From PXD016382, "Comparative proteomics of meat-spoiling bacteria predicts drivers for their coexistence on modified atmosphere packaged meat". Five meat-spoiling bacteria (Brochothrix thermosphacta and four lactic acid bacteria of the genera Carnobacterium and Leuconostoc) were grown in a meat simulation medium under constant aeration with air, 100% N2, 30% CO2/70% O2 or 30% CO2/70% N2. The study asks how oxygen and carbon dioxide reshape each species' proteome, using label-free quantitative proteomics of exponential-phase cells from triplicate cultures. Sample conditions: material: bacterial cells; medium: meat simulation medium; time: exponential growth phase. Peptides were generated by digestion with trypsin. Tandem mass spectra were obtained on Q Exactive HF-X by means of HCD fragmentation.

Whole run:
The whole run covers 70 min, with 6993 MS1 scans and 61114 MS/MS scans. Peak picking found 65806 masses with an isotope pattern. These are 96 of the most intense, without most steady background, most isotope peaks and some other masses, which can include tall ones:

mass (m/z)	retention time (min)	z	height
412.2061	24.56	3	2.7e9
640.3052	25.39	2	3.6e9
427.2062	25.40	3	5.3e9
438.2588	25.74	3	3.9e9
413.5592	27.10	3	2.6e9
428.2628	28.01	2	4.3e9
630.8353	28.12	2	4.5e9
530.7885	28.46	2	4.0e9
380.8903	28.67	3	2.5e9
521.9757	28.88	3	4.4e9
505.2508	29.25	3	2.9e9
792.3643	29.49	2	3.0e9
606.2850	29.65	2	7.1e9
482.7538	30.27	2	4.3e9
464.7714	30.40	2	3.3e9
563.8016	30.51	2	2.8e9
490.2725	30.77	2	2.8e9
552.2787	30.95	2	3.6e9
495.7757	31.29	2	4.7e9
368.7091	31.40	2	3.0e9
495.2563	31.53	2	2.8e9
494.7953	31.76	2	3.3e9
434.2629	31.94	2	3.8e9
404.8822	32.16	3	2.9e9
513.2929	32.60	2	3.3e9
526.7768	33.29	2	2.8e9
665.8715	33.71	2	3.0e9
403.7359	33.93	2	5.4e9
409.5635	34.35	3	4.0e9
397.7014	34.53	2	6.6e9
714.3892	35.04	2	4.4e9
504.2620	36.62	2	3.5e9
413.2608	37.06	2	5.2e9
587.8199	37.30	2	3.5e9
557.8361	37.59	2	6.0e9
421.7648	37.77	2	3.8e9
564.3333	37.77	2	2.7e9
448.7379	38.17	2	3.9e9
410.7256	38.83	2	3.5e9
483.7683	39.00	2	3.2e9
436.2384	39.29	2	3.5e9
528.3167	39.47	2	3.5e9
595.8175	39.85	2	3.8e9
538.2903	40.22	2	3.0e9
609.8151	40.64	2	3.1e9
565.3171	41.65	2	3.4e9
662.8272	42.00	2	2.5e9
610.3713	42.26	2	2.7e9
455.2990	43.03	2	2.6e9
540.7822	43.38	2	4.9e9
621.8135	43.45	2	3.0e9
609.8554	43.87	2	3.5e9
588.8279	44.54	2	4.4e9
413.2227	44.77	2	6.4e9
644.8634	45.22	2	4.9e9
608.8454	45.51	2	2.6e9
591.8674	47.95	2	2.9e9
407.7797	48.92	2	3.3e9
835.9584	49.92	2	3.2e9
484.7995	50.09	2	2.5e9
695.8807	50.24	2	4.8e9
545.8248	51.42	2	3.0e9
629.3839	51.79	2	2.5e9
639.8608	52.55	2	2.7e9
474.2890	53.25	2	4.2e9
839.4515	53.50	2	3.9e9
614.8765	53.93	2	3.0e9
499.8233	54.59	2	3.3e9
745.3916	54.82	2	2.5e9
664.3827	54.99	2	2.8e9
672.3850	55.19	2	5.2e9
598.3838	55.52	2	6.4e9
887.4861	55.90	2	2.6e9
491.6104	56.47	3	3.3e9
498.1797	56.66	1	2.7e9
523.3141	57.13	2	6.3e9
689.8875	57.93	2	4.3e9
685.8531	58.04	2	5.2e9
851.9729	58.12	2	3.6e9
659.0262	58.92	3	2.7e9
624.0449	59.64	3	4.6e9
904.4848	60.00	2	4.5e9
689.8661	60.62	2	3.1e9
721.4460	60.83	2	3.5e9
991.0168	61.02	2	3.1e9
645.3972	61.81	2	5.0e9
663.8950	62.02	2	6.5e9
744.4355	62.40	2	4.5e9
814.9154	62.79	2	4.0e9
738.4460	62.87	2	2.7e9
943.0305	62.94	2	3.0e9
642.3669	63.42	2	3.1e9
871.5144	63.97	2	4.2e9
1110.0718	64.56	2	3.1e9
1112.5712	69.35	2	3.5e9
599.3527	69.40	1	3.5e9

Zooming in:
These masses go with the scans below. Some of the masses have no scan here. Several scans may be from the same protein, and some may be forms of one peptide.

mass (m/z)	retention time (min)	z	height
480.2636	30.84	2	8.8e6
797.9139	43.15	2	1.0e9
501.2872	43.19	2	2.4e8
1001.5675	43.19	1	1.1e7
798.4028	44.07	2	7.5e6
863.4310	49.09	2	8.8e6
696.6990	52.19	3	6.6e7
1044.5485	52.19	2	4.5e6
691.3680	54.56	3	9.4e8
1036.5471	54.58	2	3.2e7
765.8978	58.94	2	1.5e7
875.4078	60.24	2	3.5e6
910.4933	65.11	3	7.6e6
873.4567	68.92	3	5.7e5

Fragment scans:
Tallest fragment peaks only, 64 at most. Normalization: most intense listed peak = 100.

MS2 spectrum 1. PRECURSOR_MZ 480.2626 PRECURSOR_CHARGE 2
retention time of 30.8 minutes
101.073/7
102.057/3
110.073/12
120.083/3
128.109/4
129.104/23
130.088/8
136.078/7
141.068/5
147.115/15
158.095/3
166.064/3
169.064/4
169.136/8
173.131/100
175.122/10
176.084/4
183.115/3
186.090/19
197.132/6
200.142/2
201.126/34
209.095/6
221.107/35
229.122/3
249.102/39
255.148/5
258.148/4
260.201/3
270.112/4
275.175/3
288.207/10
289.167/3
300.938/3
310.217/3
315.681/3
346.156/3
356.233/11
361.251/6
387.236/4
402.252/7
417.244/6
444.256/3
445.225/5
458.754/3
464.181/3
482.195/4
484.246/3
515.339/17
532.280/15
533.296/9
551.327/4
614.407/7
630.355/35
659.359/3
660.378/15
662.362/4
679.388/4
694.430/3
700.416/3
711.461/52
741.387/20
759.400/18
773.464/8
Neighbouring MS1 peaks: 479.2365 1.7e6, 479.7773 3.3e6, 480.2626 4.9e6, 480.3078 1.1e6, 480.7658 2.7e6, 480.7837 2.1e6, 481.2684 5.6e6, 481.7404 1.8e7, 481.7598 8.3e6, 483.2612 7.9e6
Interpretation: TVEPGDTLK (0.99)
Fragment matches: 173.13 = a2, 630.36 = y6, 201.13 = b2, 129.10 = y1-18, 741.39 = y7-18, 759.40 = y7, 147.12 = y1, 533.30 = y5, 130.09 = y1-17, 361.25 = y3, 258.15 = y5-18^2, 270.11 = internal-PGD, 260.20 = y2, 183.12 = b2-18, 315.68 = y6^2, 484.25 = b5, 102.06 = imm. E

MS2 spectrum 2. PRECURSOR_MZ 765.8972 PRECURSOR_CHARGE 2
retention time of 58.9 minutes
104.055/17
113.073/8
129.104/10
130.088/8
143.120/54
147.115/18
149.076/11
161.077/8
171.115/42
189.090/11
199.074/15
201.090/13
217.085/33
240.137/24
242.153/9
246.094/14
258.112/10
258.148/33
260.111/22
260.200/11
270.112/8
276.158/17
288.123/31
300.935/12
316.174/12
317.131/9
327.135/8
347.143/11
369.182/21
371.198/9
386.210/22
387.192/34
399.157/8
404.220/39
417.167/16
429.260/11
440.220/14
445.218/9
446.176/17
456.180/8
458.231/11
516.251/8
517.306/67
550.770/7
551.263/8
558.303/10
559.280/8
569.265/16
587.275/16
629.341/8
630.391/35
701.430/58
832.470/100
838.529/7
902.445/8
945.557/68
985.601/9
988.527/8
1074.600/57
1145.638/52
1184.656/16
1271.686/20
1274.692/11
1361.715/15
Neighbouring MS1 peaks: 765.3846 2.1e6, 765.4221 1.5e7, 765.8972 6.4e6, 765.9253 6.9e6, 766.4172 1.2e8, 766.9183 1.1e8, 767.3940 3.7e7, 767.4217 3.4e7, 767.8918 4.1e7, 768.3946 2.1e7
Interpretation: MQSPVLDLLEEEK (0.90)
Fragment matches: 387.19 = y3-18, 258.15 = y2-18, 260.11 = b2, 1271.69 = y11, 147.12 = y1, 276.16 = y2, 104.06 = imm. M, 1184.66 = y10, 347.14 = b3, 129.10 = y1-18, 130.09 = y1-17, 988.53 = y8
Probably mixed in: GLSEAEIMAIIQEK, charge 2, m/z 766.42; its peaks: 171.12 = b2, 404.22 = y3, 458.23 = b5, 517.31 = y4, 587.28 = b6, 630.39 = y5, 701.43 = y6, 832.47 = y7, 902.45 = b9, 945.56 = y8, 1074.60 = y9, 1145.64 = y10, 1361.72 = y12

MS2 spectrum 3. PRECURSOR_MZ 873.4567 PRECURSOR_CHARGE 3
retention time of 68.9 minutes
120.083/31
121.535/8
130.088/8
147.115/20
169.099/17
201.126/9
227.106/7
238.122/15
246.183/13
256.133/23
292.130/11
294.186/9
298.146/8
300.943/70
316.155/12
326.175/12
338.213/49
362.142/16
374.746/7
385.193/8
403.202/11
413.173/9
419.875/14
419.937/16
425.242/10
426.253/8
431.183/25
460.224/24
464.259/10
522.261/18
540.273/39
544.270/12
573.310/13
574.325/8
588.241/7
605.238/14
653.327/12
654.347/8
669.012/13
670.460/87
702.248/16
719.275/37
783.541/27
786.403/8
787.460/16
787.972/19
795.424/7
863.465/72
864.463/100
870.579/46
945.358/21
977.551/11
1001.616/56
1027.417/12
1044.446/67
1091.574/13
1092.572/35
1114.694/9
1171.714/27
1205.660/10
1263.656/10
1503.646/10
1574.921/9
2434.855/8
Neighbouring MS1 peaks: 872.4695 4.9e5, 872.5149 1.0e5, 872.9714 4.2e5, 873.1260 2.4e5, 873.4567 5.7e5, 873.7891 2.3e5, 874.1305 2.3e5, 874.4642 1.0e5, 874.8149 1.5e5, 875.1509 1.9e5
Interpretation: M(+15.99)DVDQNPEVPASFGIMSIPTLLVK selected as M+1 (0.99)
Fragment matches: 670.46 = y6, 1044.45 = b9, 1001.62 = y9, 870.58 = y8, 719.28 = b6, 120.08 = imm. F, 783.54 = y7, 1171.71 = y11, 460.22 = internal-PASFG, 256.13 = internal-PAS, 945.36 = b8, 147.12 = y1, 787.46 = y15^2, 362.14 = b3, 702.25 = b6-17, 238.12 = internal-PAS-18, 605.24 = b5, 573.31 = internal-PASFGI, 246.18 = y2, 326.18 = internal-PEV, 1027.42 = b9-17, 403.20 = internal-PASF, 292.13 = internal-SFG, 1503.65 = b14, 1114.69 = y10, 413.17 = b4-64, 130.09 = y1-17

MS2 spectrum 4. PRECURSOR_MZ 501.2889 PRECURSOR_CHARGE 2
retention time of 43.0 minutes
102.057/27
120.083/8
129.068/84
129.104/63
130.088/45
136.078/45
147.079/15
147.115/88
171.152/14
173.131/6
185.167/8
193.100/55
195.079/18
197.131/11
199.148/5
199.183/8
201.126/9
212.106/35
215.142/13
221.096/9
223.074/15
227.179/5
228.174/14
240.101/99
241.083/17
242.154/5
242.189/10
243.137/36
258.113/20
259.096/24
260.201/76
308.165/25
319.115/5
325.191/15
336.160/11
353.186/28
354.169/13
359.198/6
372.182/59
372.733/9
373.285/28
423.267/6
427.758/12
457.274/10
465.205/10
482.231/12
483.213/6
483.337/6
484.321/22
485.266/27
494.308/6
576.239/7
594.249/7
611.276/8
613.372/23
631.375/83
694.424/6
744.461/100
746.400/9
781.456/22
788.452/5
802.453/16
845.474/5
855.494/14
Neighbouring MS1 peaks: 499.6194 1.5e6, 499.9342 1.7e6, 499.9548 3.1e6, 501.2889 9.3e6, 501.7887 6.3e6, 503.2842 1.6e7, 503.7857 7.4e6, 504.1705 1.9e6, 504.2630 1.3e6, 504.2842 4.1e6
Interpretation: EQLEEIIK (0.98)
Fragment matches: 744.46 = y6, 240.10 = b2-18, 147.12 = y1, 631.38 = y5, 260.20 = y2, 129.10 = y1-18, 372.18 = internal-LEE, 130.09 = y1-17, 243.14 = internal-LE, 353.19 = b3-18, 373.29 = y3, 102.06 = a1, 485.27 = internal-LEEI, 259.10 = internal-EE, 484.32 = y4-18, 258.11 = b2, 241.08 = b2-17, 855.49 = y7-17, 354.17 = b3-17, 215.14 = internal-LE-28, 427.76 = y7-18^2, 482.23 = b4-18, 242.19 = y2-18, 372.73 = y6^2, 611.28 = b5-18, 199.18 = internal-II-28, 483.21 = b4-17, 227.18 = internal-II, 242.15 = internal-QL

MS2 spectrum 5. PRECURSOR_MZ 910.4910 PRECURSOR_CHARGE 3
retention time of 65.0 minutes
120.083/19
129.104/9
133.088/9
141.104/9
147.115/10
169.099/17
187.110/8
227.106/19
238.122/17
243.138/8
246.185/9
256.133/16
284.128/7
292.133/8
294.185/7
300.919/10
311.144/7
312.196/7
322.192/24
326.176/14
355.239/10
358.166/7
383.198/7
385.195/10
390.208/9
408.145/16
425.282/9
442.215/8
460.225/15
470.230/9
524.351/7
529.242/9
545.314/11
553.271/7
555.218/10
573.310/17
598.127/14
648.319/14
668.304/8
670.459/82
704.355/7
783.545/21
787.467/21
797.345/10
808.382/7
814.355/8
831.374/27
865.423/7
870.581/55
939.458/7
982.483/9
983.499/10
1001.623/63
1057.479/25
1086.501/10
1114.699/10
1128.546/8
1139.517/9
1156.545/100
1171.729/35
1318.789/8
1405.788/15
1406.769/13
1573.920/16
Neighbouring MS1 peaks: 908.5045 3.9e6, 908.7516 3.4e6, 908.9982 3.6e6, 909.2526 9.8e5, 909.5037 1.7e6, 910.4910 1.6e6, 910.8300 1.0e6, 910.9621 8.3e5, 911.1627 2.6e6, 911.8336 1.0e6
Interpretation: KMDVDQNPEVPASFGIMSIPTLLVK (0.99)
Fragment matches: 1156.55 = b10, 670.46 = y6, 1001.62 = y9, 870.58 = y8, 1171.73 = y11, 831.37 = b7, 1057.48 = b9, 787.47 = y15^2, 783.55 = y7, 120.08 = imm. F, 227.11 = internal-PE, 573.31 = internal-PASFGI, 238.12 = internal-PAS-18, 169.10 = internal-PA, 256.13 = internal-PAS, 1573.92 = y15, 460.23 = internal-PASFG, 326.18 = internal-PEV, 1114.70 = y10, 147.12 = y1, 425.28 = internal-IPTL, 246.19 = y2, 1139.52 = b10-17, 529.24 = b9^2, 129.10 = y1-18, 141.10 = internal-PA-28, 1318.79 = y12, 1128.55 = a10, 814.36 = b7-17, 292.13 = internal-SFG, 312.20 = internal-IPT, 294.19 = internal-IPT-18, 524.35 = internal-PTLLV, 808.38 = b15^2

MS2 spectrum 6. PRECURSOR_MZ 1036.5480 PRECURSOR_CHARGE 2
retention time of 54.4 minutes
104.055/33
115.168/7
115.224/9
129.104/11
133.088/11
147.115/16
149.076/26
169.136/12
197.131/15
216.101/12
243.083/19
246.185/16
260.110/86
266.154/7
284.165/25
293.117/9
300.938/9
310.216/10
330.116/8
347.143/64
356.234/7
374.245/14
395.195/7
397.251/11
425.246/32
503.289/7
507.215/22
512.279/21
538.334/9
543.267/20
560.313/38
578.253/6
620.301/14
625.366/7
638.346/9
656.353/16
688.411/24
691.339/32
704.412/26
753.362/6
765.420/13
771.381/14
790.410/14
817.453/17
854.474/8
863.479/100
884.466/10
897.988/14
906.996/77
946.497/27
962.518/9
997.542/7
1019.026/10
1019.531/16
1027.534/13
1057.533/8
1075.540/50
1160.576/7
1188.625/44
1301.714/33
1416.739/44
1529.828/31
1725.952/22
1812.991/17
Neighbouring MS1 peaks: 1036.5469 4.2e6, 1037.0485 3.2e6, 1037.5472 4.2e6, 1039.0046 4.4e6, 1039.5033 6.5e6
Relative to scan 2, the neutral mass is about 541.30 Da heavier. Recurring here: scan 2's b2, b3 and y1. Moved by the same mass: scan 2's y2 to 817.45 (y7 here), y8 to 1529.83 (y13 here), y10 to 1725.95 (y15 here), y11 to 1812.99 (y16 here).
Interpretation: MQSPVLDLLEEEKGEQVK (0.99)
Fragment matches: 863.48 = y15^2, 260.11 = b2, 907.00 = y16^2, 347.14 = b3, 1075.54 = y9, 1188.63 = y10, 1416.74 = y12, 560.31 = y5, 104.06 = imm. M, 1301.71 = y11, 425.25 = internal-PVLD, 1529.83 = y13, 946.50 = y8, 284.17 = internal-SPV, 688.41 = y6, 1725.95 = y15, 543.27 = b5, 243.08 = b2-17, 817.45 = y7, 1812.99 = y16, 656.35 = b6, 147.12 = y1, 246.19 = y2, 197.13 = internal-PV, 771.38 = b7, 897.99 = y16-18^2, 374.25 = y3, 1027.53 = prec-18^2, 765.42 = y13^2, 169.14 = internal-PV-28, 216.10 = internal-QS, 129.10 = y1-18, 397.25 = internal-SPVL, 884.47 = b8, 310.22 = internal-PVL, 538.33 = internal-PVLDL, 962.52 = y17-17^2, 638.35 = b6-18, 1057.53 = y9-18, 330.12 = b3-17, 854.47 = y15-18^2, 266.15 = internal-SPV-18, 503.29 = y4, 356.23 = y3-18

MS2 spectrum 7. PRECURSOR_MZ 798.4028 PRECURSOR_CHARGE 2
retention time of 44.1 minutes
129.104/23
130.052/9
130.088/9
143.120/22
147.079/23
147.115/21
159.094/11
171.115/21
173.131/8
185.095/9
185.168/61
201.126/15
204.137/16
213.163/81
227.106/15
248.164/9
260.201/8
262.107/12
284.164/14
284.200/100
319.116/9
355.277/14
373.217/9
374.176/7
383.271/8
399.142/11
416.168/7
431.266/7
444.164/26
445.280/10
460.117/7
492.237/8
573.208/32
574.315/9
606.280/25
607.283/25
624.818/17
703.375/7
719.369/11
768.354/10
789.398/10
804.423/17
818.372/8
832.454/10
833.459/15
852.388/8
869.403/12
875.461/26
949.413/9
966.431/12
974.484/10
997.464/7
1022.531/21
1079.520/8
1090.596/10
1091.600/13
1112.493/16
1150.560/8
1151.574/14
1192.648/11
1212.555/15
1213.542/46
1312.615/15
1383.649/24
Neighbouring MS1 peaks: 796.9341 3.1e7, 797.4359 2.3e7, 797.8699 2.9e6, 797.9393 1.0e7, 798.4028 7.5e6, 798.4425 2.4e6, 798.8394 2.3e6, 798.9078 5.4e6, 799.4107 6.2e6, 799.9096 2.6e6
Interpretation: VLAVTDQTFEN(+0.98)ETK (0.95)
Fragment matches: 284.20 = b3, 213.16 = b2, 185.17 = a2, 1213.54 = y10, 1383.65 = y12, 129.10 = y1-18, 147.12 = y1, 1112.49 = y9, 1312.62 = y11, 355.28 = a4, 869.40 = y7, 768.35 = y6, 789.40 = prec-18^2, 130.09 = y1-17, 248.16 = y2, 492.24 = y4, 383.27 = b4, 997.46 = y8

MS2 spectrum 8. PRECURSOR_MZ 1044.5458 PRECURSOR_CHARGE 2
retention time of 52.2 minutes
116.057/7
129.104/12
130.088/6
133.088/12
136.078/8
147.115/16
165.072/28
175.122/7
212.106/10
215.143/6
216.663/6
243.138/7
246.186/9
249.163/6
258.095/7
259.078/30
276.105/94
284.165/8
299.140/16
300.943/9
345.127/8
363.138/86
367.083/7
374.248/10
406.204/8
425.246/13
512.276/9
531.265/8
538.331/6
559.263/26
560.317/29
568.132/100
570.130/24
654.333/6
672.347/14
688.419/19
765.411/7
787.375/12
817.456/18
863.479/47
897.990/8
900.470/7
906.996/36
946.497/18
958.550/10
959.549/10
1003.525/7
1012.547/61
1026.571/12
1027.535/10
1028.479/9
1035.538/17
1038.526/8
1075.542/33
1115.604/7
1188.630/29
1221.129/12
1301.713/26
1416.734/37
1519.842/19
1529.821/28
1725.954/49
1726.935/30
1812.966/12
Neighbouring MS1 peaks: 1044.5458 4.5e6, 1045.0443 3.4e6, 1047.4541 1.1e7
Relative to scan 6, this peptide measures about 16.00 Da heavier. Shared peaks include scan 6's y11, y12, y13, y13^2, y15, y15^2, y16 and y16^2. Moved by the same mass: scan 6's b2 to 276.11, b3 to 363.14, b5 to 559.26, b6 to 672.35, b7 to 787.38.
Interpretation: M(+15.99)QSPVLDLLEEEKGEQVK (0.99)
Fragment matches: 276.11 = b2, 363.14 = b3, 1012.55 = prec-64^2, 1725.95 = y15, 863.48 = y15^2, 1416.73 = y12, 907.00 = y16^2, 1075.54 = y9, 259.08 = b2-17, 560.32 = y5, 1188.63 = y10, 1529.82 = y13, 1301.71 = y11, 559.26 = b5, 817.46 = y7, 946.50 = y8, 1035.54 = prec-18^2, 299.14 = b3-64, 147.12 = y1, 672.35 = b6, 425.25 = internal-PVLD, 129.10 = y1-18, 1812.97 = y16, 787.38 = b7, 212.11 = b2-64, 374.25 = y3, 246.19 = y2, 531.27 = a5, 284.17 = internal-SPV, 345.13 = b3-18, 897.99 = y16-18^2, 900.47 = b8, 765.41 = y13^2, 258.10 = b2-18, 243.14 = internal-LE, 215.14 = internal-LE-28, 130.09 = y1-17, 538.33 = internal-PVLDL, 654.33 = b6-18

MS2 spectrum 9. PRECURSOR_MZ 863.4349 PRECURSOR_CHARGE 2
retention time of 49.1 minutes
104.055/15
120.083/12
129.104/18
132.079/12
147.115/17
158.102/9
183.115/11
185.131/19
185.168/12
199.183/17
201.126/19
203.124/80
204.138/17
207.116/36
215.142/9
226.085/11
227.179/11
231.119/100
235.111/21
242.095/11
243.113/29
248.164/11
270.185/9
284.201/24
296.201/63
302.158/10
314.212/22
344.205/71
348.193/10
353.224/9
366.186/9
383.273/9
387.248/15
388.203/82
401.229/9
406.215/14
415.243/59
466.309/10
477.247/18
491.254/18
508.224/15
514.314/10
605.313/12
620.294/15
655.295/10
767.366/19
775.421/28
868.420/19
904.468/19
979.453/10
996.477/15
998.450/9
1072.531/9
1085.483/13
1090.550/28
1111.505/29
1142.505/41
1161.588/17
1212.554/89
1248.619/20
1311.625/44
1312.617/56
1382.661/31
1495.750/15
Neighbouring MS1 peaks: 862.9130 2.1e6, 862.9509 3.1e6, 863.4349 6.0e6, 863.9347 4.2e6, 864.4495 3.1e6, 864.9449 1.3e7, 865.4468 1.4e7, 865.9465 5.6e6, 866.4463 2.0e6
Interpretation: MVLAVTDQTFENETK (0.99)
Fragment matches: 231.12 = b2, 1212.55 = y10, 203.12 = a2, 344.21 = b3, 415.24 = b4, 1311.63 = y11, 1382.66 = y12, 1111.51 = y9, 284.20 = internal-VLA, 868.42 = y7, 185.13 = internal-LA, 767.37 = y6, 491.25 = y4, 129.10 = y1-18, 147.12 = y1, 1495.75 = y13, 996.48 = y8, 104.06 = imm. M, 620.29 = y5, 387.25 = a4, 120.08 = imm. F, 248.16 = y2, 514.31 = b5, 979.45 = y8-17, 383.27 = internal-VLAV
Probably mixed in: VTLVGLGSTNQFC(+57.02)SNK, charge 2, m/z 862.95; its peaks: 201.13 = b2, 314.21 = b3, 348.19 = y3, 508.22 = y4, 655.30 = y5, 998.45 = y8, 1085.48 = y9, 1142.51 = y10, 1312.62 = y12

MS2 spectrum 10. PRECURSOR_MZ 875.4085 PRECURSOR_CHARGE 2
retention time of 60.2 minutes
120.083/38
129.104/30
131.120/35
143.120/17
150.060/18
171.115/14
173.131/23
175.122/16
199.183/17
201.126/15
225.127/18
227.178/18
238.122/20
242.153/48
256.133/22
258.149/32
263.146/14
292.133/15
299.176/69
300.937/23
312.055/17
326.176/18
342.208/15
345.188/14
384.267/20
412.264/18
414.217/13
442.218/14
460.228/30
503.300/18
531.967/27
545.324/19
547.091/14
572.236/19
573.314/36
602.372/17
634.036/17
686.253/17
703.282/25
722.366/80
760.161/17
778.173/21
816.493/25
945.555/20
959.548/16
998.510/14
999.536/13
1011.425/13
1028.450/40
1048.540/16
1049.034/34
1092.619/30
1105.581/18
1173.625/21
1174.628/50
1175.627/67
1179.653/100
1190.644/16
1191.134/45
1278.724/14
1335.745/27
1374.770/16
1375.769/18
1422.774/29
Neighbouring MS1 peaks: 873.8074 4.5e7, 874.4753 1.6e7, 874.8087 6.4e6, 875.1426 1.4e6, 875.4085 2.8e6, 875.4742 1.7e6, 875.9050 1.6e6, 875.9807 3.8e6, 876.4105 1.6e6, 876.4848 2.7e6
Interpretation: MDVDQNPEVPASFGIM (0.85)
Fragment matches: 722.37 = y7, 1028.45 = b9, 120.08 = imm. F, 703.28 = b6, 150.06 = y1, 686.25 = b6-17, 263.15 = y2, 1011.43 = b9-17

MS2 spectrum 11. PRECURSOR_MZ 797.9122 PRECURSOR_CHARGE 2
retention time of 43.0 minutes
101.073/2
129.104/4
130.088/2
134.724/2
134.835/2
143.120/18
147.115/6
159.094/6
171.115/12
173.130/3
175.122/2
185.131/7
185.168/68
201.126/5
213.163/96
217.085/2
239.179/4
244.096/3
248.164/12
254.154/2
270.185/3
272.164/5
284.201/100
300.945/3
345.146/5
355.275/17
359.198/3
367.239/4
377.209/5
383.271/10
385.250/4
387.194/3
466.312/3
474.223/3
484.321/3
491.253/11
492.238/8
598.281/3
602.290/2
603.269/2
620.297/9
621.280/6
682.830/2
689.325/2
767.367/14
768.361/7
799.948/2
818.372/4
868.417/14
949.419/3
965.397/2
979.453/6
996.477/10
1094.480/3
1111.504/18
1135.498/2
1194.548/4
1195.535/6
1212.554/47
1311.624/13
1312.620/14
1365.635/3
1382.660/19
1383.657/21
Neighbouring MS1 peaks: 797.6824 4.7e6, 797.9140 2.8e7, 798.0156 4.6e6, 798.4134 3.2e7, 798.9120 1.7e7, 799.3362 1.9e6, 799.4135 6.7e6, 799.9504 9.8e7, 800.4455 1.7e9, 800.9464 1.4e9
Relative to scan 7, this peptide measures about 0.98 Da lighter. Recurring here: scan 7's b2, b3, b4, y1 and y2. Shifted by that mass: that scan's y4 to 491.25, y6 to 767.37, y7 to 868.42, y8 to 996.48, y9 to 1111.50.
Interpretation: VLAVTDQTFENETK (0.99)
Fragment matches: 284.20 = b3, 213.16 = b2, 185.17 = a2, 1212.55 = y10, 1383.66 = y12 13C, 1382.66 = y12, 143.12 = internal-AV-28, 1111.50 = y9, 355.28 = a4, 1312.62 = y11 13C, 868.42 = y7, 767.37 = y6, 1311.62 = y11, 248.16 = y2, 171.12 = internal-AV, 491.25 = y4, 996.48 = y8, 383.27 = b4, 620.30 = y5, 185.13 = internal-LA, 979.45 = y8-17, 1195.54 = y10-17, 147.12 = y1, 201.13 = internal-VT, 345.15 = internal-TDQ, 272.16 = internal-AVT, 377.21 = y3, 1194.55 = y10-18, 385.25 = internal-LAVT, 129.10 = y1-18, 1365.64 = y12-17, 1094.48 = y9-17, 359.20 = y3-18, 173.13 = internal-VT-28, 484.32 = b5, 244.10 = internal-DQ, 387.19 = internal-AVTD, 474.22 = y4-17, 466.31 = b5-18, 682.83 = y12-18^2, 603.27 = y5-17, 254.15 = internal-AVT-18, 130.09 = y1-17, 217.09 = internal-TD, 602.29 = y5-18, 101.07 = imm. Q

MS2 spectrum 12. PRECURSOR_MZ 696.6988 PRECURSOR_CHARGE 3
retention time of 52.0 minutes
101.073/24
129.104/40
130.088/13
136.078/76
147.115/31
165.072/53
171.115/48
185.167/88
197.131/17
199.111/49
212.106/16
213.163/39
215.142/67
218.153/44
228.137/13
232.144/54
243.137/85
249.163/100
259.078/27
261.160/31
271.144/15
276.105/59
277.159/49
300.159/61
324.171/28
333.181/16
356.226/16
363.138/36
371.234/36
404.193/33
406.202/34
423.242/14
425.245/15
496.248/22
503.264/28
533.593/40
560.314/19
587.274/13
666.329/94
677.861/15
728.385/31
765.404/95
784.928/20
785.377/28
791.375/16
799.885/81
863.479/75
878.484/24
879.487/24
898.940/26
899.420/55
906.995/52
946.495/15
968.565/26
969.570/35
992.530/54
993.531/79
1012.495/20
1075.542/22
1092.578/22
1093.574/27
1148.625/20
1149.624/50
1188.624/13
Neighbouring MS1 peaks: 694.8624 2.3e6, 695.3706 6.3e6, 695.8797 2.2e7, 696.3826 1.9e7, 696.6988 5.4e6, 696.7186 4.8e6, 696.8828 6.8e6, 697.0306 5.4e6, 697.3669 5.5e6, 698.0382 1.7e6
The same neutral mass as scan 8, at another charge and at about the same time. Recurring here: scan 8's b3, y1, y5, y8, y9, y10, y15^2 and y16^2.
Interpretation: M(+15.99)QSPVLDLLEEEKGEQVK (0.90)
Fragment matches: 863.48 = y15^2, 276.11 = b2, 907.00 = y16^2, 129.10 = y1-18, 363.14 = b3, 147.12 = y1, 259.08 = b2-17, 101.07 = imm. Q, 1075.54 = y9, 560.31 = y5, 212.11 = b2-64, 356.23 = internal-LLE, 425.25 = internal-PVLD, 946.50 = y8, 130.09 = y1-17, 1188.62 = y10
Probably mixed in: LEGVNLVYVGDGR, charge 2, m/z 695.88; its peaks: 232.14 = y2, 243.14 = b2, 300.16 = b3, 404.19 = y4, 503.26 = y5, 666.33 = y6, 765.40 = y7, 878.48 = y8, 992.53 = y9, 1148.63 = y11

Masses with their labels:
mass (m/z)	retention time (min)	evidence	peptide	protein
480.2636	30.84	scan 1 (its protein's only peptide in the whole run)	TVEPGDTLK	Uncharacterized protein (A0A2R7ZZV5) (rests on one peptide)
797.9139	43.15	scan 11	VLAVTDQTFENETK	trxA
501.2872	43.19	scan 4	EQLEEIIK	trxA
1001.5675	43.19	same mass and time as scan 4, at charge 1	EQLEEIIK	trxA
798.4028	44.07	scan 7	VLAVTDQTFEN(+0.98)ETK	trxA
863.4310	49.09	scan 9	MVLAVTDQTFENETK	trxA
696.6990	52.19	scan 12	M(+15.99)QSPVLDLLEEEKGEQVK	trxA
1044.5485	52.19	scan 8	M(+15.99)QSPVLDLLEEEKGEQVK	trxA
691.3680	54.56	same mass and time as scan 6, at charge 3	MQSPVLDLLEEEKGEQVK	trxA
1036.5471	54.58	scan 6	MQSPVLDLLEEEKGEQVK	trxA
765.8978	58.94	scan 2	MQSPVLDLLEEEK	trxA
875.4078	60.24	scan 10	MDVDQNPEVPASFGIM	trxA
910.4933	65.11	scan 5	KMDVDQNPEVPASFGIMSIPTLLVK	trxA
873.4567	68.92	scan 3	M(+15.99)DVDQNPEVPASFGIMSIPTLLVK selected as M+1	trxA

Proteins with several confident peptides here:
- Scans 2, 3, 4, 5, 6, 7, 8, 9, 10, 11 and 12: 8 peptides of Thioredoxin (trxA, A0A2R8A1R7). These scans cover residues 1-15, 33-50, 53-77 and 93-100 of its 103 residues.